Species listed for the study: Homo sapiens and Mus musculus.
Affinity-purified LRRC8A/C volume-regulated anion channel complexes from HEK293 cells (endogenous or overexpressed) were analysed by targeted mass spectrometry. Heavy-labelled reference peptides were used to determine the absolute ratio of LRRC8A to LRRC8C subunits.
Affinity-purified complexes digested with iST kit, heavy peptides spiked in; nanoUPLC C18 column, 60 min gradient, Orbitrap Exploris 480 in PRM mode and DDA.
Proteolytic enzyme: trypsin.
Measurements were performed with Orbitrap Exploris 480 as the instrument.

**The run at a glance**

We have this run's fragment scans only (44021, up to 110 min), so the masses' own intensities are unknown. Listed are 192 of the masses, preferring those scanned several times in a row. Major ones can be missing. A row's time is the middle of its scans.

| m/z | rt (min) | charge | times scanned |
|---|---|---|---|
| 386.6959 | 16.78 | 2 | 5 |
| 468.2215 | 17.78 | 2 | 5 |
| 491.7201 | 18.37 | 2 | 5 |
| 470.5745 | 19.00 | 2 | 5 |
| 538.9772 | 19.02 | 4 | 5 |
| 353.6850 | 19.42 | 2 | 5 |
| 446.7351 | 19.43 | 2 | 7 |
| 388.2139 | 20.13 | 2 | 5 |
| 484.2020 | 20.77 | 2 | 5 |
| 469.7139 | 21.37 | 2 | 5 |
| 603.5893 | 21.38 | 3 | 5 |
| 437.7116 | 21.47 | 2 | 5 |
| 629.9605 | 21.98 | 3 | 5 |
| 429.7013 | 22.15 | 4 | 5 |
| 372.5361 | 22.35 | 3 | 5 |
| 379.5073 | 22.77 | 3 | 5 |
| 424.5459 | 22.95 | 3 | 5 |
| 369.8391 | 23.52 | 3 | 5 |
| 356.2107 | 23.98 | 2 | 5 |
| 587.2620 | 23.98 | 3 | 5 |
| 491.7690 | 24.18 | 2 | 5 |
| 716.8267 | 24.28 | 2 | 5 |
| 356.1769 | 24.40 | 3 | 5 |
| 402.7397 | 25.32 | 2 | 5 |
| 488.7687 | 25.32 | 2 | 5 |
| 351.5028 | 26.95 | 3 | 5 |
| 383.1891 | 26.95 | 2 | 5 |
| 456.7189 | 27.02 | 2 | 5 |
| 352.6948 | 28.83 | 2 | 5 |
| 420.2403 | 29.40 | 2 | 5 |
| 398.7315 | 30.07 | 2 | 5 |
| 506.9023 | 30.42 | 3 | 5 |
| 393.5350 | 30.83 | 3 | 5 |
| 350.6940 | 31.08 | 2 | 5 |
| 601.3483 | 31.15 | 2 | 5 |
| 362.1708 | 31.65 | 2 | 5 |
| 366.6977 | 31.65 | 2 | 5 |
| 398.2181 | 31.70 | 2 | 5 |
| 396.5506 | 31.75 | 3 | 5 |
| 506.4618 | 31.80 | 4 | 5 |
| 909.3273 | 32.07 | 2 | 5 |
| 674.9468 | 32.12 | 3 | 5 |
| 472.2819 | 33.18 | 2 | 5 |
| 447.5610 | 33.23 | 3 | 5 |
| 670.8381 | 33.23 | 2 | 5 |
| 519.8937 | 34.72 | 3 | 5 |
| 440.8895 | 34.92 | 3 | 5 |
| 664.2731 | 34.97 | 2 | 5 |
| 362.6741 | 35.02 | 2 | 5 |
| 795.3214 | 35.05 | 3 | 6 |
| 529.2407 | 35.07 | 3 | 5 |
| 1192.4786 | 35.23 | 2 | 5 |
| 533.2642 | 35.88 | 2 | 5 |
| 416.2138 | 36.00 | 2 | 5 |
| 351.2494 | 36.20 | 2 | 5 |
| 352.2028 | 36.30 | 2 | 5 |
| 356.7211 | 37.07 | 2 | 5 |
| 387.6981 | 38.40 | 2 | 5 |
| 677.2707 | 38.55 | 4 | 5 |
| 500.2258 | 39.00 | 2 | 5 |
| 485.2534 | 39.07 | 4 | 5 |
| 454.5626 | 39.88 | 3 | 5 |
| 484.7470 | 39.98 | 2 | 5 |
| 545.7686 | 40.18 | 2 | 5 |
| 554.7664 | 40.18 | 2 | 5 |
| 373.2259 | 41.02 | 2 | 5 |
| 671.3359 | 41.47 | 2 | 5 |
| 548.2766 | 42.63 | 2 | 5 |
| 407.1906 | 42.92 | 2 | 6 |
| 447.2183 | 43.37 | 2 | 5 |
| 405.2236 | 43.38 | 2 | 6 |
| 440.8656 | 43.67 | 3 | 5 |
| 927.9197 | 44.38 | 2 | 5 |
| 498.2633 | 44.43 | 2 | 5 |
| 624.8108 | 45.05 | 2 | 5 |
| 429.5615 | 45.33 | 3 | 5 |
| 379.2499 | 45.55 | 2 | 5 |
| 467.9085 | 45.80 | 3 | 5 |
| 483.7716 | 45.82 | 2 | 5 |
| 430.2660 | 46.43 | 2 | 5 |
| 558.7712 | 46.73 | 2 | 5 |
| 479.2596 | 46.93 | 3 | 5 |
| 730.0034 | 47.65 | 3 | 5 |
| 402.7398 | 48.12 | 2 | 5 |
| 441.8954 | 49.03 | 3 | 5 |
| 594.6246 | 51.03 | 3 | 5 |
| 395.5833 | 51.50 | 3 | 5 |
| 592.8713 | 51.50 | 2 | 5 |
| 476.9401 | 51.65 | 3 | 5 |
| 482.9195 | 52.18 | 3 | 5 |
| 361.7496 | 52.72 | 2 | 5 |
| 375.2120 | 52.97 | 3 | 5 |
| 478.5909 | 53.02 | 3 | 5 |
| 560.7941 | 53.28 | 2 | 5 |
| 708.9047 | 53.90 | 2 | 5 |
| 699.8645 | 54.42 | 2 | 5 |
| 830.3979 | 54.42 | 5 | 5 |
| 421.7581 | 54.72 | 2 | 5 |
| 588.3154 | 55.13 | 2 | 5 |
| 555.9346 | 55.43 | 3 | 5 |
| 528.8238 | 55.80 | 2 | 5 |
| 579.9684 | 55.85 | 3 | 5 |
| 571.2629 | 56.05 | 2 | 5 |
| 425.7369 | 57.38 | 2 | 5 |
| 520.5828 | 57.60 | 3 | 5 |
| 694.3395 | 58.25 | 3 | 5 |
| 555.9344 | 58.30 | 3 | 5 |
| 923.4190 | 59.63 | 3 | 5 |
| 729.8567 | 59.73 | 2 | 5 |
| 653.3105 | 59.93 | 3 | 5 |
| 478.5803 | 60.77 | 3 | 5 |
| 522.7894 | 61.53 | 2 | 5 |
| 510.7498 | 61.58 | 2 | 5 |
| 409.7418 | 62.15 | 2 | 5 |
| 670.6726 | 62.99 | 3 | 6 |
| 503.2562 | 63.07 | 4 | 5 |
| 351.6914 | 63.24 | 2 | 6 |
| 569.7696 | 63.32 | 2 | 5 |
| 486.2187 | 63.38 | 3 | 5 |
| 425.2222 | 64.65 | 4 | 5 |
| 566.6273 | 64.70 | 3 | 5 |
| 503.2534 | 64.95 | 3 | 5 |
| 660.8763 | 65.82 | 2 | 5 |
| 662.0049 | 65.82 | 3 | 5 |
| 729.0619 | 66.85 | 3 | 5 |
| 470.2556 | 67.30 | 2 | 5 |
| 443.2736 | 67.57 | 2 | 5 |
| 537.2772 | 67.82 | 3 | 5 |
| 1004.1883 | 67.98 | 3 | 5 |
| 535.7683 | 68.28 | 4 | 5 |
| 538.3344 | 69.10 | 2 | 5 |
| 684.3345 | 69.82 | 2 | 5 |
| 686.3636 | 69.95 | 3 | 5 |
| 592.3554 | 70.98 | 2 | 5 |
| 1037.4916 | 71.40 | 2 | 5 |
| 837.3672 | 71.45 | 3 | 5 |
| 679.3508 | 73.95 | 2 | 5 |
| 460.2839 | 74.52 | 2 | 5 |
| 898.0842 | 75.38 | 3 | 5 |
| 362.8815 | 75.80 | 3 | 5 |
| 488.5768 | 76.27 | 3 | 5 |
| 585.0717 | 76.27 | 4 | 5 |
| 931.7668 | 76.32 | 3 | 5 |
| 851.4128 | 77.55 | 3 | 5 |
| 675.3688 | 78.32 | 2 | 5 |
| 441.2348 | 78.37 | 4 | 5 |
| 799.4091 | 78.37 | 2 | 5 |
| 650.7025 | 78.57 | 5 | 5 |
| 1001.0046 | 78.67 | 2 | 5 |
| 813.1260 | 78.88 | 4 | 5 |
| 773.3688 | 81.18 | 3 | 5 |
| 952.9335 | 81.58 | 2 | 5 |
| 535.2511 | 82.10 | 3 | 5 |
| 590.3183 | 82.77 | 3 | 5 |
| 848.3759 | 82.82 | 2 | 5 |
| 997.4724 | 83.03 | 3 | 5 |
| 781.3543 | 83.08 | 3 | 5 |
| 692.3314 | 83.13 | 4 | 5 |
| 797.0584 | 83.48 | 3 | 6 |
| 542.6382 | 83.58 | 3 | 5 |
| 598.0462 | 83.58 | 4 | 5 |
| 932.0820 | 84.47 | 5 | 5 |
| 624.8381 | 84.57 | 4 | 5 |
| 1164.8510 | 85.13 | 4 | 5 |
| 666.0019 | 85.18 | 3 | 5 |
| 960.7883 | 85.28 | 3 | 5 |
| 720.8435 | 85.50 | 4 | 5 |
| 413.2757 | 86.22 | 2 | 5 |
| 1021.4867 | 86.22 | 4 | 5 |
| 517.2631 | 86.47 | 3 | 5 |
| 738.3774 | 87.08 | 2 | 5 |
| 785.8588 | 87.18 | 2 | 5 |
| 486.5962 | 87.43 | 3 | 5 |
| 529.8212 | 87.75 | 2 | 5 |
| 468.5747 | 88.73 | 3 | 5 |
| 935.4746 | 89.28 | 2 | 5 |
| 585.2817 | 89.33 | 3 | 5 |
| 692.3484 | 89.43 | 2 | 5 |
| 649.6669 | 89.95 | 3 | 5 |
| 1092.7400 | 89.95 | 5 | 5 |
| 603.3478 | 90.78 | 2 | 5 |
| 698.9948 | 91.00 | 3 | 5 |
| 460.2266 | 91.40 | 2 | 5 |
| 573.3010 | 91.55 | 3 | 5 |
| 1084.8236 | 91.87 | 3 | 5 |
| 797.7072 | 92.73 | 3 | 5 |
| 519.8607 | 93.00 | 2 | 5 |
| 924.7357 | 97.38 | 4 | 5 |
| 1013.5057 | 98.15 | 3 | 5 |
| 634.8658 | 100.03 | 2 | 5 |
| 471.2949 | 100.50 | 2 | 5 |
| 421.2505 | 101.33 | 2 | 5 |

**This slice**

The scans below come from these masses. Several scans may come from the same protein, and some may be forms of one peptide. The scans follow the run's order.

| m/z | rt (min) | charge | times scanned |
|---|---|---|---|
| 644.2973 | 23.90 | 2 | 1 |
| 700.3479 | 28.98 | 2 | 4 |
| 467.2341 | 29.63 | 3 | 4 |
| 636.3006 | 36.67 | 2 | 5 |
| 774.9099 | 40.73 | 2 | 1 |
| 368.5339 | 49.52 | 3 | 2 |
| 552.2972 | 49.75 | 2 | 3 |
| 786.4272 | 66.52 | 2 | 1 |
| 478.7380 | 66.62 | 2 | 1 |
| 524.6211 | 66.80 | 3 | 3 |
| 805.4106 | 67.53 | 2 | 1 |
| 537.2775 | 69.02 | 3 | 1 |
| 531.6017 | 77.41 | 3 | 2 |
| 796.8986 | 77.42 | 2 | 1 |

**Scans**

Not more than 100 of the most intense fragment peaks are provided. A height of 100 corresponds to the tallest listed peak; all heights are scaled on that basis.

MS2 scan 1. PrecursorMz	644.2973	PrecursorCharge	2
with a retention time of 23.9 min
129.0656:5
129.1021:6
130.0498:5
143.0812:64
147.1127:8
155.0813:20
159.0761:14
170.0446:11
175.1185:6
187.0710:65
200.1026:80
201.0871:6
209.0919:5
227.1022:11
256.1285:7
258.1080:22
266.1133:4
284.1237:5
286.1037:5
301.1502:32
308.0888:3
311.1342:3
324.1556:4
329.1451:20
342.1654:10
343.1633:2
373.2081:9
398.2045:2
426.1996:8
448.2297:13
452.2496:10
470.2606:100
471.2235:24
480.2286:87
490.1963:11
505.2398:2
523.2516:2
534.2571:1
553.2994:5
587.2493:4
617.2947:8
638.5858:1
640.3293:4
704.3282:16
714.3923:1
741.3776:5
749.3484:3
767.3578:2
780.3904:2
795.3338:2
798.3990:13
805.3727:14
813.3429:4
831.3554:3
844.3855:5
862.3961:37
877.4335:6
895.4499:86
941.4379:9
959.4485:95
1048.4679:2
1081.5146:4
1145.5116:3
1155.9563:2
Fragment matches: y1 at 147.1127, y3 at 373.2081, y4 at 470.2606, y5 at 617.2947, y6 at 704.3282, y7 at 805.3727, y8 at 862.3961, y9 at 959.4485, y9^2 at 480.2286, y11 at 1145.5116, b2 at 143.0812, b3 at 200.1026, b4 at 329.1451, b5 at 426.1996, y1-18 at 129.1021, y4-18 at 452.2496, y5-64 at 553.2994, y6-64 at 640.3293, y7-64 at 741.3776, y8-64 at 798.3990, y8-18 at 844.3855, y9-64 at 895.4499, y9-18 at 941.4379, y9-64^2 at 448.2297, y9-18^2 at 471.2235, y11-64 at 1081.5146, b4-18 at 311.1342, a4 at 301.1502, a5 at 398.2045, internal AG at 129.0656, internal PG at 155.0813, internal GT at 159.0761, internal GE at 187.0710, internal EP-18 at 209.0919, internal EP at 227.1022, internal PGT at 256.1285, internal AGE at 258.1080, internal GEP-18 at 266.1133, internal GEP at 284.1237, internal PPE at 324.1556, internal PGTS at 343.1633, internal PGTSM(+15.99) at 490.1963, internal PGTSM(+15.99)P at 587.2493
Call: AAGEPGTSM(+15.99)PPEK
Posterior probability: 99%
Source protein: E3 ubiquitin-protein ligase BRE1A (RNF20, Q5VTR2)

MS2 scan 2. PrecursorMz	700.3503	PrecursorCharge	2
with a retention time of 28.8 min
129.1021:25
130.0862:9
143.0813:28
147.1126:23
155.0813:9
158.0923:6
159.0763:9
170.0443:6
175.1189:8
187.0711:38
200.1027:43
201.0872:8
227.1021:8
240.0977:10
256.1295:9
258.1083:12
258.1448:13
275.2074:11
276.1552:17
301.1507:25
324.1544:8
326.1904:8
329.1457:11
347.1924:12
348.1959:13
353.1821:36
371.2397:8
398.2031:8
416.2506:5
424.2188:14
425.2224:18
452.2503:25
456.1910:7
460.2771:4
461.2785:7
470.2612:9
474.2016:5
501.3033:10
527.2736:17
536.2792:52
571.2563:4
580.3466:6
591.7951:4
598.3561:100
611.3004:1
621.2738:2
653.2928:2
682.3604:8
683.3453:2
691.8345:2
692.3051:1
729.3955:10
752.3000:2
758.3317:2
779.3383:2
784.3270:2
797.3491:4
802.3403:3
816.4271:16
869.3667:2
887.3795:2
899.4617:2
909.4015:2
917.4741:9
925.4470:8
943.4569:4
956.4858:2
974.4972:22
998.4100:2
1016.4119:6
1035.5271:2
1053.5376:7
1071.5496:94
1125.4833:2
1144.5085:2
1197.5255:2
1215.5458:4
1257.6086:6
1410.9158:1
Relative to scan 1, the neutral mass is about 112.11 Da heavier. The peaks in common include that scan's b2, b3, b4 and y1. Moved by the same mass: scan 1's y5 to 729.3955 (y6 here), y6 to 816.4271 (y7 here), y7 to 917.4741 (y8 here), y8 to 974.4972 (y9 here), y9 to 1071.5496 (y10 here).
Fragment matches: y1 at 147.1126, y2 at 275.2074, y4 at 501.3033, y5 at 598.3561, y6 at 729.3955, y7 at 816.4271, y8 at 917.4741, y9 at 974.4972, y10 at 1071.5496, y10^2 at 536.2792, y12 at 1257.6086, b2 at 143.0813, b3 at 200.1027, b4 at 329.1457, b9 at 802.3403, b12 at 1125.4833, y1-18 at 129.1021, y1-17 at 130.0862, y5-18 at 580.3466, y8-18 at 899.4617, y9-18 at 956.4858, y10-18 at 1053.5376, y10-18^2 at 527.2736, y11-18^2 at 591.7951, b8-18 at 653.2928, b9-18 at 784.3270, a4 at 301.1507, precursor-17^2 at 691.8345, internal PG at 155.0813, internal GT at 159.0763, internal GE at 187.0711, internal EP at 227.1021, internal AGE-18 at 240.0977, internal PGT at 256.1295, internal AGE at 258.1083, internal EK at 258.1448, internal PPE at 324.1544, internal PPEK at 452.2503, internal PGTSM at 474.2016, internal PGTSMP at 571.2563
Call: AAGEPGTSMPPEKK
Posterior probability: 99%
Source protein: E3 ubiquitin-protein ligase BRE1A (RNF20, Q5VTR2)

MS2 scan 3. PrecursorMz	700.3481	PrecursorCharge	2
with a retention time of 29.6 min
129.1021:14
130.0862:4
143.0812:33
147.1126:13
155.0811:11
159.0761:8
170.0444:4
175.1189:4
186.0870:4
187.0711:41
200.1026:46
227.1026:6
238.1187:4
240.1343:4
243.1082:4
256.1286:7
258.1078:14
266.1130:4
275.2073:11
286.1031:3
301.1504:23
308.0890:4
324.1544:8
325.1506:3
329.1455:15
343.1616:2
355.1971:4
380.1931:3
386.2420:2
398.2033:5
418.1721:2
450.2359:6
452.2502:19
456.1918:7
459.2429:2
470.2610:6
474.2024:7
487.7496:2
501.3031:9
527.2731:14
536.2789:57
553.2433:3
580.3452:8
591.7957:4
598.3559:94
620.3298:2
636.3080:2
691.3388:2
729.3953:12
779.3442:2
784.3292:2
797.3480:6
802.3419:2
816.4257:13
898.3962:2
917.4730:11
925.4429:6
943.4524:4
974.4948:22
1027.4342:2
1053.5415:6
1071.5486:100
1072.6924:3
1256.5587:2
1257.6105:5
The same precursor as scan 2. Shared peaks include that scan's y5, y6, y7, y8, y9, y10, y10^2 and y12.
Fragment matches: y1 at 147.1126, y2 at 275.2073, y4 at 501.3031, y5 at 598.3559, y6 at 729.3953, y7 at 816.4257, y8 at 917.4730, y8^2 at 459.2429, y9 at 974.4948, y9^2 at 487.7496, y10 at 1071.5486, y10^2 at 536.2789, y12 at 1257.6105, b2 at 143.0812, b3 at 200.1026, b4 at 329.1455, b9 at 802.3419, y1-18 at 129.1021, y1-17 at 130.0862, y3-18 at 386.2420, y5-18 at 580.3452, y8-18^2 at 450.2359, y10-18 at 1053.5415, y10-18^2 at 527.2731, y11-18^2 at 591.7957, b9-18 at 784.3292, a4 at 301.1504, precursor-18^2 at 691.3388, internal PG at 155.0811, internal GT at 159.0761, internal GE at 187.0711, internal EP at 227.1026, internal PGT-18 at 238.1187, internal PGT at 256.1286, internal AGE at 258.1078, internal PPE at 324.1544, internal PGTS at 343.1616, internal PEK at 355.1971, internal PPEK at 452.2502, internal PGTSM at 474.2024
Call: AAGEPGTSMPPEKK
Posterior probability: 99%
Source protein: E3 ubiquitin-protein ligase BRE1A (RNF20, Q5VTR2)

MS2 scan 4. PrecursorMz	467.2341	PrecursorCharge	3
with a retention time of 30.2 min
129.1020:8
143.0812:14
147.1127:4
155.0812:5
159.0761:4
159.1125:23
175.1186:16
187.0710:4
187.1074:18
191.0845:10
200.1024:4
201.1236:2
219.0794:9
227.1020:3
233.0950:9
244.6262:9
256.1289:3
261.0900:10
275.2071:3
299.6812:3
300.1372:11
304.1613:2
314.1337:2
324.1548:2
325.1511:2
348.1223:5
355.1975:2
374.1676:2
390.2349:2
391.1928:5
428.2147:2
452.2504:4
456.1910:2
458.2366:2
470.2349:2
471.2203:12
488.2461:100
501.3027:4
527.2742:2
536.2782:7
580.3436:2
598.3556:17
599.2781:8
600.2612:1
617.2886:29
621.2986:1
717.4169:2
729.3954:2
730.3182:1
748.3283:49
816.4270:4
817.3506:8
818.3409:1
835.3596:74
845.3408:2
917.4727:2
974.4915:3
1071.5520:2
Same neutral mass as scan 3, at another charge. The peaks in common include scan 3's y4, y5, y6, y7, y8, y9, y10 and y10^2.
Fragment matches: y1 at 147.1127, y2 at 275.2071, y4 at 501.3027, y5 at 598.3556, y5^2 at 299.6812, y6 at 729.3954, y7 at 816.4270, y8 at 917.4727, y9 at 974.4915, y10 at 1071.5520, y10^2 at 536.2782, b2 at 143.0812, b3 at 200.1024, y1-18 at 129.1020, y5-18 at 580.3436, y10-18^2 at 527.2742
Call: AAGEPGTSMPPEKK
Posterior probability: 90%
Source protein: E3 ubiquitin-protein ligase BRE1A (RNF20, Q5VTR2)
Likely also present: VSMEPSER [z=2] - y1 at 175.1186, b2 at 187.1074, y2 at 304.1613, y3 at 391.1928, y4 at 488.2461, y5 at 617.2886, y6 at 748.3283, y7 at 835.3596

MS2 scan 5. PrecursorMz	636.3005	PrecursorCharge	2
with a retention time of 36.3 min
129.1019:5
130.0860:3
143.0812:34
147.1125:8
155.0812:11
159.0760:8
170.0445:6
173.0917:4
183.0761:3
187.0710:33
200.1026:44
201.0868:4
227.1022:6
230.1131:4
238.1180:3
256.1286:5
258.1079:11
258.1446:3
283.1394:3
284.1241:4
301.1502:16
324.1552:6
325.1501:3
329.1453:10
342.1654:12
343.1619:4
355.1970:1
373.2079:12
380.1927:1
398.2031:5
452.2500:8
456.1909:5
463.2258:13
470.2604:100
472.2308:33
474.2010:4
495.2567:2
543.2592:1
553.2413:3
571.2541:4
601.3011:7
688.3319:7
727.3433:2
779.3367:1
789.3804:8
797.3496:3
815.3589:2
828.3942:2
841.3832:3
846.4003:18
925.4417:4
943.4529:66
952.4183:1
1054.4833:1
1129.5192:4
Relative to scan 1, the neutral mass is about 15.99 Da lighter. The peaks in common include scan 1's b2, b3, b4, y1, y3 and y4. Shifted by that mass: that scan's y5 to 601.3011, y6 to 688.3319, y7 to 789.3804, y8 to 846.4003, y9 to 943.4529.
Fragment matches: y1 at 147.1125, y3 at 373.2079, y4 at 470.2604, y5 at 601.3011, y6 at 688.3319, y7 at 789.3804, y8 at 846.4003, y9 at 943.4529, y9^2 at 472.2308, y11 at 1129.5192, b2 at 143.0812, b3 at 200.1026, b4 at 329.1453, y1-18 at 129.1019, y1-17 at 130.0860, y2-18 at 258.1446, y3-18 at 355.1970, y4-18 at 452.2500, y8-18 at 828.3942, y9-18 at 925.4417, y9-18^2 at 463.2258, y10-18 at 1054.4833, a4 at 301.1502, internal PG at 155.0812, internal GT at 159.0760, internal GE at 187.0710, internal EP at 227.1022, internal PGT-18 at 238.1180, internal PGT at 256.1286, internal AGE at 258.1079, internal GEP at 284.1241, internal PPE at 324.1552, internal PGTS at 343.1619, internal PGTSM at 474.2010, internal PGTSMP at 571.2541
Call: AAGEPGTSMPPEK
Posterior probability: 99%
Source protein: E3 ubiquitin-protein ligase BRE1A (RNF20, Q5VTR2)

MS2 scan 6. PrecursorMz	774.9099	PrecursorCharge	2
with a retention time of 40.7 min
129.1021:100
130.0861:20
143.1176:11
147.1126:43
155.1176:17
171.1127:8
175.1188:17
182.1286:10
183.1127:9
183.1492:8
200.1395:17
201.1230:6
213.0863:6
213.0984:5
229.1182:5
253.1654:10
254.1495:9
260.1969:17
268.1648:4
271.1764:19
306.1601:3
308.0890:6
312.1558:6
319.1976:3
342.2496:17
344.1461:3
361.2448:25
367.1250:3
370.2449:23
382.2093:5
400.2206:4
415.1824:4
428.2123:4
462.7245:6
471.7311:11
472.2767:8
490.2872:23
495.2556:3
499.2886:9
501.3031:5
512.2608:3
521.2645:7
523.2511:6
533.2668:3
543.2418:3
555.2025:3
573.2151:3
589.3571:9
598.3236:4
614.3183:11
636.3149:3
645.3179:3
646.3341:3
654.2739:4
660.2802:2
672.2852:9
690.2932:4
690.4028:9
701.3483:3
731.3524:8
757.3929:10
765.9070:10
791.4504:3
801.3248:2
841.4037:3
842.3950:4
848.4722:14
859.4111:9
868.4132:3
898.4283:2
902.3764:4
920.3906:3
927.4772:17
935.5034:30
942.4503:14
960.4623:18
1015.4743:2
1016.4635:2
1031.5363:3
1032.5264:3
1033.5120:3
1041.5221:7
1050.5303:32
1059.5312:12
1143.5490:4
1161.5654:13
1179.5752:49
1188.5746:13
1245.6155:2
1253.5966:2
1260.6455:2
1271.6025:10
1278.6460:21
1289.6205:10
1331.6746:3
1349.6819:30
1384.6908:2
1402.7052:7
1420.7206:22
Fragment matches: y1 at 147.1126, y2 at 260.1969, y3 at 361.2448, y4 at 490.2872, y5 at 589.3571, y6 at 690.4028, y7 at 791.4504, y8 at 848.4722, y9 at 935.5034, y10 at 1050.5303, y11 at 1179.5752, y12 at 1278.6460, y13 at 1349.6819, y14 at 1420.7206, b2 at 200.1395, b3 at 271.1764, b4 at 370.2449, b5 at 499.2886, b6 at 614.3183, b7 at 701.3483, b9 at 859.4111, b10 at 960.4623, b11 at 1059.5312, b12 at 1188.5746, b13 at 1289.6205, b13^2 at 645.3179, b14 at 1402.7052, y1-18 at 129.1021, y1-17 at 130.0861, y4-18 at 472.2767, y10-18 at 1032.5264, y10-17 at 1033.5120, y11-18 at 1161.5654, y13-18 at 1331.6746, b2-18 at 182.1286, b2-17 at 183.1127, b3-18 at 253.1654, b3-17 at 254.1495, b9-18 at 841.4037, b9-17 at 842.3950, b10-18 at 942.4503, b10-18^2 at 471.7311, b11-18 at 1041.5221, b11-18^2 at 521.2645, b13-18 at 1271.6025, b13-18^2 at 636.3149, b14-18 at 1384.6908, a4 at 342.2496, a11 at 1031.5363, precursor-18^2 at 765.9070, internal AV-28 at 143.1176, internal AV at 171.1127, internal TV at 201.1230, internal VE at 229.1182, internal VED at 344.1461, internal AVED at 415.1824
Call: KAAVEDSGTTVETIK
Posterior probability: 99%
Source protein: E3 ubiquitin-protein ligase BRE1A (RNF20, Q5VTR2)

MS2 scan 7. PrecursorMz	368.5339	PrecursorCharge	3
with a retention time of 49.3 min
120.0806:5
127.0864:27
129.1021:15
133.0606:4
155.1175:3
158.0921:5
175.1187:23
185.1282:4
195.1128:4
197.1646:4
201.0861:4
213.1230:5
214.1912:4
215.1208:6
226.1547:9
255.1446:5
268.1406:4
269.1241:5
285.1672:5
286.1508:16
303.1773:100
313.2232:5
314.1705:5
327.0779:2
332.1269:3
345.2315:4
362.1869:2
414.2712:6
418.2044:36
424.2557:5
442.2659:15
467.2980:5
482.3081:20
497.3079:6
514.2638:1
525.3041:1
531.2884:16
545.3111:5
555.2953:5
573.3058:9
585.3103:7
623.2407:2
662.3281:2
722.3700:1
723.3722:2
Fragment matches: y1 at 175.1187, y2 at 303.1773, y3 at 418.2044, y4 at 531.2884, y5 at 662.3281, b3 at 313.2232, b4 at 442.2659, b5 at 573.3058, y1-17 at 158.0921, y2-18 at 285.1672, y2-17 at 286.1508, y4-17 at 514.2638, b4-18 at 424.2557, b4-17^2 at 213.1230, b5-18 at 555.2953, a2 at 214.1912, a4 at 414.2712, a5 at 545.3111, internal LA at 185.1282, internal AE at 201.0861, internal LAE at 314.1705, internal AEM at 332.1269
Call: KLAEMLDQR
Posterior probability: 99%
Source protein: E3 ubiquitin-protein ligase BRE1A (RNF20, Q5VTR2)

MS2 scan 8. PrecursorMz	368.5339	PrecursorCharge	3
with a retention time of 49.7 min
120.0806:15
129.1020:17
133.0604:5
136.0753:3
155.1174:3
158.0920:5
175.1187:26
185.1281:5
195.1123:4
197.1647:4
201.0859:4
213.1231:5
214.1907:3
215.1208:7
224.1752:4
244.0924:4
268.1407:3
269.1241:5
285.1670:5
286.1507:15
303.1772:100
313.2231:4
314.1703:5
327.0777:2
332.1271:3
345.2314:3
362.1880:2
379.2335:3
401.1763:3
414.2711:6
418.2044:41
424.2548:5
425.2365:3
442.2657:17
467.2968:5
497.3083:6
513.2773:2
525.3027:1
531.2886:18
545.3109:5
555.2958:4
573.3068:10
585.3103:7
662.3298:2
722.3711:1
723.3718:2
The same precursor as scan 7 and at about the same time. The peaks in common include that scan's b3, b4, b5, y1, y2, y3, y4 and y5.
Fragment matches: y1 at 175.1187, y2 at 303.1772, y3 at 418.2044, y4 at 531.2886, y5 at 662.3298, b3 at 313.2231, b4 at 442.2657, b5 at 573.3068, y1-17 at 158.0920, y2-18 at 285.1670, y2-17 at 286.1507, y3-17 at 401.1763, y4-18 at 513.2773, b2-18 at 224.1752, b4-18 at 424.2548, b4-17 at 425.2365, b4-17^2 at 213.1231, b5-18 at 555.2958, a2 at 214.1907, a4 at 414.2711, a5 at 545.3109, internal LA at 185.1281, internal AE at 201.0859, internal DQ at 244.0924, internal LAE at 314.1703, internal AEM at 332.1271
Call: KLAEMLDQR
Posterior probability: 99%
Source protein: E3 ubiquitin-protein ligase BRE1A (RNF20, Q5VTR2)

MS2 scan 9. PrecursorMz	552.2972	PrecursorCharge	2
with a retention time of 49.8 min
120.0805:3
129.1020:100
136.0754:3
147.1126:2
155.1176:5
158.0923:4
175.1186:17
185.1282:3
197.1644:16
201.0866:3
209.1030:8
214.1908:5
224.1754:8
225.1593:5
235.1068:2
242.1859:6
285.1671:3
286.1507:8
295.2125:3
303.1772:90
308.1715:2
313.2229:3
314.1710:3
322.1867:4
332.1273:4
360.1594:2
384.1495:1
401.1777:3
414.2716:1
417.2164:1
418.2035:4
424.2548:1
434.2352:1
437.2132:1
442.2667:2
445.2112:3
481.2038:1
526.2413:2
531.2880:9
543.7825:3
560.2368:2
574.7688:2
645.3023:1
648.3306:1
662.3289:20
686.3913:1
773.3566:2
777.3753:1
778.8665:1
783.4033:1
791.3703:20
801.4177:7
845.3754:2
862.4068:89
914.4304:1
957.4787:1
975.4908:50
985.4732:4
Same neutral mass as scan 7, at another charge and at about the same time. Recurring here: scan 7's b3, b4, y1, y2, y3, y4 and y5.
Fragment matches: y1 at 175.1186, y2 at 303.1772, y3 at 418.2035, y4 at 531.2880, y5 at 662.3289, y6 at 791.3703, y7 at 862.4068, y8 at 975.4908, b2 at 242.1859, b3 at 313.2229, b4 at 442.2667, b6 at 686.3913, b7 at 801.4177, y1-17 at 158.0923, y2-18 at 285.1671, y2-17 at 286.1507, y3-17 at 401.1777, y5-17 at 645.3023, y6-18 at 773.3566, y7-17 at 845.3754, y8-18 at 957.4787, b2-18 at 224.1754, b2-17 at 225.1593, b3-18 at 295.2125, b4-18 at 424.2548, b7-18 at 783.4033, a2 at 214.1908, a4 at 414.2716, precursor-17^2 at 543.7825, internal LA at 185.1282, internal AE at 201.0866, internal LAE at 314.1710, internal AEM at 332.1273, internal MLD at 360.1594, internal LAEM at 445.2112
Call: KLAEMLDQR
Posterior probability: 99%
Source protein: E3 ubiquitin-protein ligase BRE1A (RNF20, Q5VTR2)

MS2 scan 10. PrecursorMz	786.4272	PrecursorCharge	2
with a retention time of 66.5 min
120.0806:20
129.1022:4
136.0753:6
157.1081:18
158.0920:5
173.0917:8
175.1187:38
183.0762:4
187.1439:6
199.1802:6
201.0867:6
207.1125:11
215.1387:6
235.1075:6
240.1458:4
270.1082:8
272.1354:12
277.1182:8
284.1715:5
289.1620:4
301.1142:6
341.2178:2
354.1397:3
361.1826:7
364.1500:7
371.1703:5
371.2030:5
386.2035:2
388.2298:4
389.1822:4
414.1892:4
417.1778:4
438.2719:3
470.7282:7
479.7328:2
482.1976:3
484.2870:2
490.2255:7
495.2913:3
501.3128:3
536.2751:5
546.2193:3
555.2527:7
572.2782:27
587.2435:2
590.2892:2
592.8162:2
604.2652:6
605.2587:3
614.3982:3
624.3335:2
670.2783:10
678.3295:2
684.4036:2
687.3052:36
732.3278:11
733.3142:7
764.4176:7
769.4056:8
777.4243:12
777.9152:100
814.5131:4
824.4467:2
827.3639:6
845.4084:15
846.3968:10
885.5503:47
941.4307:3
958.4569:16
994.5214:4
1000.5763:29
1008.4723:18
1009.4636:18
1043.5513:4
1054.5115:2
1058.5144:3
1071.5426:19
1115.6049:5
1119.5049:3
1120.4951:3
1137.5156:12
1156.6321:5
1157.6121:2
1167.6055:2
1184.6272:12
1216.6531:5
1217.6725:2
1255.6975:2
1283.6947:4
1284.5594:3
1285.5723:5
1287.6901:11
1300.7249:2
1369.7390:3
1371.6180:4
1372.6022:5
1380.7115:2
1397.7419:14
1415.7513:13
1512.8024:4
Fragment matches: y1 at 175.1187, y2 at 289.1620, y3 at 388.2298, y4 at 501.3128, y5 at 614.3982, y7 at 814.5131, y8 at 885.5503, y9 at 1000.5763, y10 at 1115.6049, y11 at 1216.6531, y12 at 1287.6901, y13 at 1415.7513, b5 at 572.2782, b6 at 687.3052, b9 at 958.4569, b9^2 at 479.7328, b10 at 1071.5426, b10^2 at 536.2751, b11 at 1184.6272, b11^2 at 592.8162, b12 at 1283.6947, b13 at 1397.7419, y1-18 at 157.1081, y1-17 at 158.0920, y2-17 at 272.1354, y3-17 at 371.2030, y4-17 at 484.2870, b5-17 at 555.2527, b6-17 at 670.2783, b8-18 at 827.3639, b8-18^2 at 414.1892, b9-17 at 941.4307, b9-18^2 at 470.7282, b10-17 at 1054.5115, b11-17 at 1167.6055, b13-17 at 1380.7115, a10 at 1043.5513, a11 at 1156.6321, a12 at 1255.6975, a13 at 1369.7390, precursor-18^2 at 777.4243, precursor-17^2 at 777.9152, internal AT at 173.0917
Call: RQATDDASLLIVNR
Posterior probability: 99%
Source protein: E3 ubiquitin-protein ligase BRE1A (RNF20, Q5VTR2)

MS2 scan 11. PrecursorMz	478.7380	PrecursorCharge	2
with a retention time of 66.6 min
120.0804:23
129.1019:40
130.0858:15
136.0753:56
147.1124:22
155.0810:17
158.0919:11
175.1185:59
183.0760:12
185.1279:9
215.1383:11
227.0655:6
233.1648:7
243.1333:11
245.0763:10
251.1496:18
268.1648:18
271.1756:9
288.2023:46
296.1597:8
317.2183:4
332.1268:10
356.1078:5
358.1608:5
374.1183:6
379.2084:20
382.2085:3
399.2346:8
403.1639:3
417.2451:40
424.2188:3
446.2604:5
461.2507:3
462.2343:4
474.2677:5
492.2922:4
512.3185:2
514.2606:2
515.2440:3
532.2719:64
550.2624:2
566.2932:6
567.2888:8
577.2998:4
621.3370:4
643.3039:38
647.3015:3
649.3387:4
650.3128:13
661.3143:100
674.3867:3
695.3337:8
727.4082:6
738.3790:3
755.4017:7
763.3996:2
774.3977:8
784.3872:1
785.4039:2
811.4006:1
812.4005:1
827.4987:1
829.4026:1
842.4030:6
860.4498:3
Fragment matches: y1 at 175.1185, y2 at 288.2023, y3 at 417.2451, y4 at 532.2719, y5 at 661.3143, y6 at 774.3977, b2 at 183.0760, b3 at 296.1597, y1-17 at 158.0919, y2-17 at 271.1756, y3-18 at 399.2346, y4-18 at 514.2606, y4-17 at 515.2440, y5-18 at 643.3039, a2 at 155.0810, a3 at 268.1648, internal AI at 185.1279, internal IE-28 at 215.1383, internal ED-18 at 227.0655, internal IE at 243.1333, internal ED at 245.0763, internal EDE-18 at 356.1078, internal IED at 358.1608, internal EDE at 374.1183
Call: (-17.03)-QAIEDELR
Posterior probability: 99%
Source protein: E3 ubiquitin-protein ligase BRE1A (RNF20, Q5VTR2)
Likely also present: IHQIEYAMEAVK [z=3] - y1 at 147.1124, b2 at 251.1496, y3 at 317.2183, b3 at 379.2084, y4 at 446.2604, b4 at 492.2922, y5 at 577.2998, b5 at 621.3370, y7 at 811.4006

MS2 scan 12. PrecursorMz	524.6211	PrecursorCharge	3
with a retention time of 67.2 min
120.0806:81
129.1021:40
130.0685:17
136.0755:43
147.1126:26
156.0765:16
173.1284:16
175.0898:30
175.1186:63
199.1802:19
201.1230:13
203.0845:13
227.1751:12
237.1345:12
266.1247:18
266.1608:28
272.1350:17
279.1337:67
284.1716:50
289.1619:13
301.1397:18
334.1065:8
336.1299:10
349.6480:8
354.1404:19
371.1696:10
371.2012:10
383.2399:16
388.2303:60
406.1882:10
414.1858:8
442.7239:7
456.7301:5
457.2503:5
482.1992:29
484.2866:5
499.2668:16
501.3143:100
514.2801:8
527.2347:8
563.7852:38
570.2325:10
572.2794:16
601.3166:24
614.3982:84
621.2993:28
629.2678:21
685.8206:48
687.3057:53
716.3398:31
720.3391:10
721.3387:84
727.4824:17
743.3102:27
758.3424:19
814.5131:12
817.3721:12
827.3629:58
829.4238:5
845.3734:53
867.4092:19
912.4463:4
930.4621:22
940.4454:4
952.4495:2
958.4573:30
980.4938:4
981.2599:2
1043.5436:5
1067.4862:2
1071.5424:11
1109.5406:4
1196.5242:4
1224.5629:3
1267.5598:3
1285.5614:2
The same neutral mass as scan 10, at another charge. Recurring here: scan 10's b9, b10, y1, y2, y3, y4, y5 and y7.
Fragment matches: y1 at 175.1186, y2 at 289.1619, y3 at 388.2303, y4 at 501.3143, y5 at 614.3982, y6 at 727.4824, y7 at 814.5131, b4 at 457.2503, b5 at 572.2794, b6 at 687.3057, b7 at 758.3424, b8 at 845.3734, b9 at 958.4573, b10 at 1071.5424, y2-17 at 272.1350, y3-17 at 371.2012, y4-17 at 484.2866, b8-18 at 827.3629, b8-18^2 at 414.1858, b9-18 at 940.4454, a9 at 930.4621, a10 at 1043.5436
Call: RQATDDASLLIVNR
Posterior probability: 99%
Source protein: E3 ubiquitin-protein ligase BRE1A (RNF20, Q5VTR2)
Likely also present: SEHQFNIDSMVHK [z=3] - y1 at 147.1126, y2 at 284.1716, b3 at 354.1404, y3 at 383.2399, b4 at 482.1992, y4 at 514.2801, y5 at 601.3166, b5 at 629.2678, y6 at 716.3398, b6 at 743.3102, y7 at 829.4238

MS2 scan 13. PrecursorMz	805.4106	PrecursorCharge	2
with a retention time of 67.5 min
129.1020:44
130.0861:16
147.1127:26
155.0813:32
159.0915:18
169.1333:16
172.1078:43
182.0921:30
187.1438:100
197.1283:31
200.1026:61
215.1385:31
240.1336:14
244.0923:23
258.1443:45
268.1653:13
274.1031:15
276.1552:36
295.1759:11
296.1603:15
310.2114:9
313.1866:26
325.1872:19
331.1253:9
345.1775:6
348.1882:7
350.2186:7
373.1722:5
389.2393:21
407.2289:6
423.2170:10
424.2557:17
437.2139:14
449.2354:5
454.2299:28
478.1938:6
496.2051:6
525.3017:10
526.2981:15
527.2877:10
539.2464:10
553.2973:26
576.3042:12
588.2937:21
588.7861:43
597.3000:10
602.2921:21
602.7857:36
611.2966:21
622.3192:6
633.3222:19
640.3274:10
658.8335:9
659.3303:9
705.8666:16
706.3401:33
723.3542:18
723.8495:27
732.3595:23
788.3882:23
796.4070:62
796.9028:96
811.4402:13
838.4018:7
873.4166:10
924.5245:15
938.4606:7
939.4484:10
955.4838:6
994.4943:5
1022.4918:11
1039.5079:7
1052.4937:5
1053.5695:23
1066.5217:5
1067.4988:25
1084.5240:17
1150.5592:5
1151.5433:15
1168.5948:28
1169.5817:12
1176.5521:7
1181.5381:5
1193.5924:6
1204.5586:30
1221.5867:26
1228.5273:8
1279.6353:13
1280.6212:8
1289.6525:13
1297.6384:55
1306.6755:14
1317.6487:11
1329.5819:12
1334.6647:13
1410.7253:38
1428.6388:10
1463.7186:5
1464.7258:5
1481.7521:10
Fragment matches: y1 at 147.1127, y2 at 276.1552, y3 at 389.2393, y4 at 526.2981, y6 at 811.4402, y7 at 924.5245, y8 at 1053.5695, y8^2 at 527.2877, y9 at 1168.5948, y10 at 1297.6384, y11 at 1410.7253, y11^2 at 705.8666, y12 at 1481.7521, b2 at 200.1026, b3 at 313.1866, b8 at 955.4838, b9 at 1084.5240, b10 at 1221.5867, b10^2 at 611.2966, b11 at 1334.6647, b12 at 1463.7186, b12^2 at 732.3595, y1-18 at 129.1020, y1-17 at 130.0861, y2-18 at 258.1443, y10-18 at 1279.6353, y10-17 at 1280.6212, y12-17 at 1464.7258, b2-18 at 182.0921, b3-18 at 295.1759, b3-17 at 296.1603, b5-18 at 539.2464, b8-17 at 938.4606, b9-18 at 1066.5217, b9-17 at 1067.4988, b10-17 at 1204.5586, b10-18^2 at 602.2921, b10-17^2 at 602.7857, b11-17 at 1317.6487, b11-18^2 at 658.8335, b11-17^2 at 659.3303, b12-18^2 at 723.3542, b12-17^2 at 723.8495, a2 at 172.1078, a10 at 1193.5924, a11 at 1306.6755, precursor-18^2 at 796.4070, precursor-17^2 at 796.9028
Call: QAIEDELREHIEK
Posterior probability: 99%
Source protein: E3 ubiquitin-protein ligase BRE1A (RNF20, Q5VTR2)

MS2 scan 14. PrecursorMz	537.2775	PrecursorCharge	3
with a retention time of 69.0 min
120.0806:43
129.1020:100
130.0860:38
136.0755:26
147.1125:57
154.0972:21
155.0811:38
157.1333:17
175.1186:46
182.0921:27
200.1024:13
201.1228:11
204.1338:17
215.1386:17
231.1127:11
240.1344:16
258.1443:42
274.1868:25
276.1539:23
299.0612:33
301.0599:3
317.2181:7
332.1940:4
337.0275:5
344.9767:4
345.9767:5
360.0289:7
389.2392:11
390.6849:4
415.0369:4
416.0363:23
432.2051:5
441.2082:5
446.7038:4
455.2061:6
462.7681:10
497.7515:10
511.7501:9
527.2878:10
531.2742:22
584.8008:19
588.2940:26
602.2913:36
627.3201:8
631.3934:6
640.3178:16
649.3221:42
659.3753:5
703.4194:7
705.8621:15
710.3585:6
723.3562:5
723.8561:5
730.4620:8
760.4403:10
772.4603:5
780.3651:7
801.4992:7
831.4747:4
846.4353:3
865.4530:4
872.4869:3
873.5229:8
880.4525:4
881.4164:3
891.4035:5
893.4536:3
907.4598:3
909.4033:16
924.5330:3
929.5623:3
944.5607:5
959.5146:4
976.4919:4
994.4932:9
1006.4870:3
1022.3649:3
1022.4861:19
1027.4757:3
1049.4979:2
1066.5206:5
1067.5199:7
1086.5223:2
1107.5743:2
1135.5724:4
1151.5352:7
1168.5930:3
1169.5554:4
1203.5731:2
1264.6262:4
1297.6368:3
Same neutral mass as scan 13, at another charge. The peaks in common include scan 13's y1, y2, y3, y7, y8^2, y9, y10 and y11^2.
Fragment matches: y1 at 147.1125, y2 at 276.1539, y3 at 389.2392, y7 at 924.5330, y7^2 at 462.7681, y8^2 at 527.2878, y9 at 1168.5930, y9^2 at 584.8008, y10 at 1297.6368, y10^2 at 649.3221, y11^2 at 705.8621, b2 at 200.1024, y1-18 at 129.1020, y1-17 at 130.0860, y2-18 at 258.1443, y10-18^2 at 640.3178, b2-18 at 182.0921, b9-18 at 1066.5206, b10-18 at 1203.5731, b10-18^2 at 602.2913, b12-18^2 at 723.3562, precursor-18^3 at 531.2742, b12-18^2 iso1 at 723.8561, b9-18 iso1 at 1067.5199
Call: QAIEDELREHIEK
Posterior probability: 99%
Source protein: E3 ubiquitin-protein ligase BRE1A (RNF20, Q5VTR2)

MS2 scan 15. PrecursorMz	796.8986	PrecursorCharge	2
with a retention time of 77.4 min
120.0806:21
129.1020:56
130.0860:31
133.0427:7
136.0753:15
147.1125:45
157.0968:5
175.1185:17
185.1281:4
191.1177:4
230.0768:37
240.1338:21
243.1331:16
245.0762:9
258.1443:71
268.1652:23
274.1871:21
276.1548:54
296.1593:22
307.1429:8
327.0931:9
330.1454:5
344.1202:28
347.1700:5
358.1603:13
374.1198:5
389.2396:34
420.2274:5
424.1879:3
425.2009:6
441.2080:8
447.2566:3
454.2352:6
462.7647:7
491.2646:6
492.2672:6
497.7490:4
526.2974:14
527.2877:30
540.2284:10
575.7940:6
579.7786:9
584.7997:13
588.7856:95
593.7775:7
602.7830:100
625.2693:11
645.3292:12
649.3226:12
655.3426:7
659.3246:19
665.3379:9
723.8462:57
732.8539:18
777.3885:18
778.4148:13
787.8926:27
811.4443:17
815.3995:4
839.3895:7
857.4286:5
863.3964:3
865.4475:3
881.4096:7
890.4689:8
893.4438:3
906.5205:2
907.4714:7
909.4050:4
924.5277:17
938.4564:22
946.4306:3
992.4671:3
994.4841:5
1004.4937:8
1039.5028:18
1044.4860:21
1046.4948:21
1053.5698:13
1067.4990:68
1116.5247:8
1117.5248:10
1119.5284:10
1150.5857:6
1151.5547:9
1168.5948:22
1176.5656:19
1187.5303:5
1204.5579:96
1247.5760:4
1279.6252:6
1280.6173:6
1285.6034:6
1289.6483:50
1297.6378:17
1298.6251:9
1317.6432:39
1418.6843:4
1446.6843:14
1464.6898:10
Relative to scan 13, this peptide measures about 17.02 Da lighter. Recurring here: scan 13's y3, y4, y6, y7, y8, y8^2, y9 and y10. Shifted by that mass, divided by the ion's charge: scan 13's b3 to 296.1593, b8 to 938.4564, b9 to 1067.4990, b10 to 1204.5579, b10^2 to 602.7830.
Fragment matches: y1 at 147.1125, y2 at 276.1548, y3 at 389.2396, y4 at 526.2974, y5 at 655.3426, y6 at 811.4443, y7 at 924.5277, y7^2 at 462.7647, y8 at 1053.5698, y8^2 at 527.2877, y9 at 1168.5948, y9^2 at 584.7997, y10 at 1297.6378, y10^2 at 649.3226, b3 at 296.1593, b4 at 425.2009, b5 at 540.2284, b8 at 938.4564, b9 at 1067.4990, b10 at 1204.5579, b10^2 at 602.7830, b11 at 1317.6432, b11^2 at 659.3246, b12 at 1446.6843, b12^2 at 723.8462, y1-18 at 129.1020, y1-17 at 130.0860, y2-18 at 258.1443, y7-18 at 906.5205, y9-18 at 1150.5857, y9-18^2 at 575.7940, y10-18 at 1279.6252, y10-17 at 1280.6173, b10-17 at 1187.5303, b10-18^2 at 593.7775, a3 at 268.1652, a9 at 1039.5028, a10 at 1176.5656, a11 at 1289.6483, a12 at 1418.6843, precursor-18^2 at 787.8926, internal AI at 185.1281, internal IE at 243.1331, internal ED at 245.0762, internal IED at 358.1603, internal EDE at 374.1198
Call: (-17.03)-QAIEDELREHIEK
Posterior probability: 99%
Source protein: E3 ubiquitin-protein ligase BRE1A (RNF20, Q5VTR2)

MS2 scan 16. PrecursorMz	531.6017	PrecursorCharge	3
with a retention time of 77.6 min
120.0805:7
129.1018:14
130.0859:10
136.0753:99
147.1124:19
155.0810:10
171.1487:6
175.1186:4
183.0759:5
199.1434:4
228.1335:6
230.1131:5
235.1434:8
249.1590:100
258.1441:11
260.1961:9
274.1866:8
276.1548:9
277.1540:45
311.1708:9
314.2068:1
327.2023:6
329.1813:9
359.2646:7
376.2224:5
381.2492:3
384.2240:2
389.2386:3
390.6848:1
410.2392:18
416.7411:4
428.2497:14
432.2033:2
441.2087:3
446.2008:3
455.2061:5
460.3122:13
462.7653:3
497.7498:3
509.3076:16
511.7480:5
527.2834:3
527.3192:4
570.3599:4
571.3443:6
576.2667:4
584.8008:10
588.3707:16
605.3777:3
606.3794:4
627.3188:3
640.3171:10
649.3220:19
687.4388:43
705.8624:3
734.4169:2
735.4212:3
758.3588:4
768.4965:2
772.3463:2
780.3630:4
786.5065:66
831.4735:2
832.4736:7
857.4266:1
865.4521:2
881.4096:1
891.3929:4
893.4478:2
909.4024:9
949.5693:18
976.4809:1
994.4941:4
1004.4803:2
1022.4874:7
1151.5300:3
The same neutral mass as scan 15, in a different charge state and at about the same time. Shared peaks include scan 15's y1, y2, y3, y7^2, y8^2, y9^2 and y10^2.
Fragment matches: y1 at 147.1124, y2 at 276.1548, y3 at 389.2386, y7^2 at 462.7653, y8^2 at 527.2834, y9^2 at 584.8008, y10^2 at 649.3220, y11^2 at 705.8624, b2 at 183.0759, y1-18 at 129.1018, y1-17 at 130.0859, y2-18 at 258.1441, y10-18^2 at 640.3171, a2 at 155.0810
Call: (-17.03)-QAIEDELREHIEK
Posterior probability: 90%
Source protein: E3 ubiquitin-protein ligase BRE1A (RNF20, Q5VTR2)
Likely also present: LYVVQTVIK [z=2] - y2 at 260.1961, b2 at 277.1540, y3 at 359.2646, b3 at 376.2224, y4 at 460.3122, y5 at 588.3707, y6 at 687.4388, y7 at 786.5065, y8 at 949.5693

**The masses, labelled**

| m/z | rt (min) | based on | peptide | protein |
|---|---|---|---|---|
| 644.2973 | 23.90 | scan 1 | AAGEPGTSM(+15.99)PPEK | RNF20 |
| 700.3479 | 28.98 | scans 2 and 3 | AAGEPGTSMPPEKK | RNF20 |
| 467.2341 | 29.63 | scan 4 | AAGEPGTSMPPEKK | RNF20 |
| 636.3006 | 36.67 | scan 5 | AAGEPGTSMPPEK | RNF20 |
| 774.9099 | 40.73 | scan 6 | KAAVEDSGTTVETIK | RNF20 |
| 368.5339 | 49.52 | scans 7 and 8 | KLAEMLDQR | RNF20 |
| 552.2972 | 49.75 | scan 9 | KLAEMLDQR | RNF20 |
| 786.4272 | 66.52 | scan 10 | RQATDDASLLIVNR | RNF20 |
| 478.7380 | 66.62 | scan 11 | (-17.03)-QAIEDELR | RNF20 |
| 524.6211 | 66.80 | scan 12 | RQATDDASLLIVNR | RNF20 |
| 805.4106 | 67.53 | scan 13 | QAIEDELREHIEK | RNF20 |
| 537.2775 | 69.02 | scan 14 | QAIEDELREHIEK | RNF20 |
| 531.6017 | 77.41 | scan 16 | (-17.03)-QAIEDELREHIEK | RNF20 |
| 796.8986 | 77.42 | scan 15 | (-17.03)-QAIEDELREHIEK | RNF20 |

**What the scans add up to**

- Scans 1, 2, 3, 4, 5, 6, 7, 8, 9, 10, 11, 12, 13, 14, 15 and 16: 7 peptides of E3 ubiquitin-protein ligase BRE1A (RNF20, Q5VTR2). These scans cover residues 9-36, 57-78 and 82-95 of its 975 residues.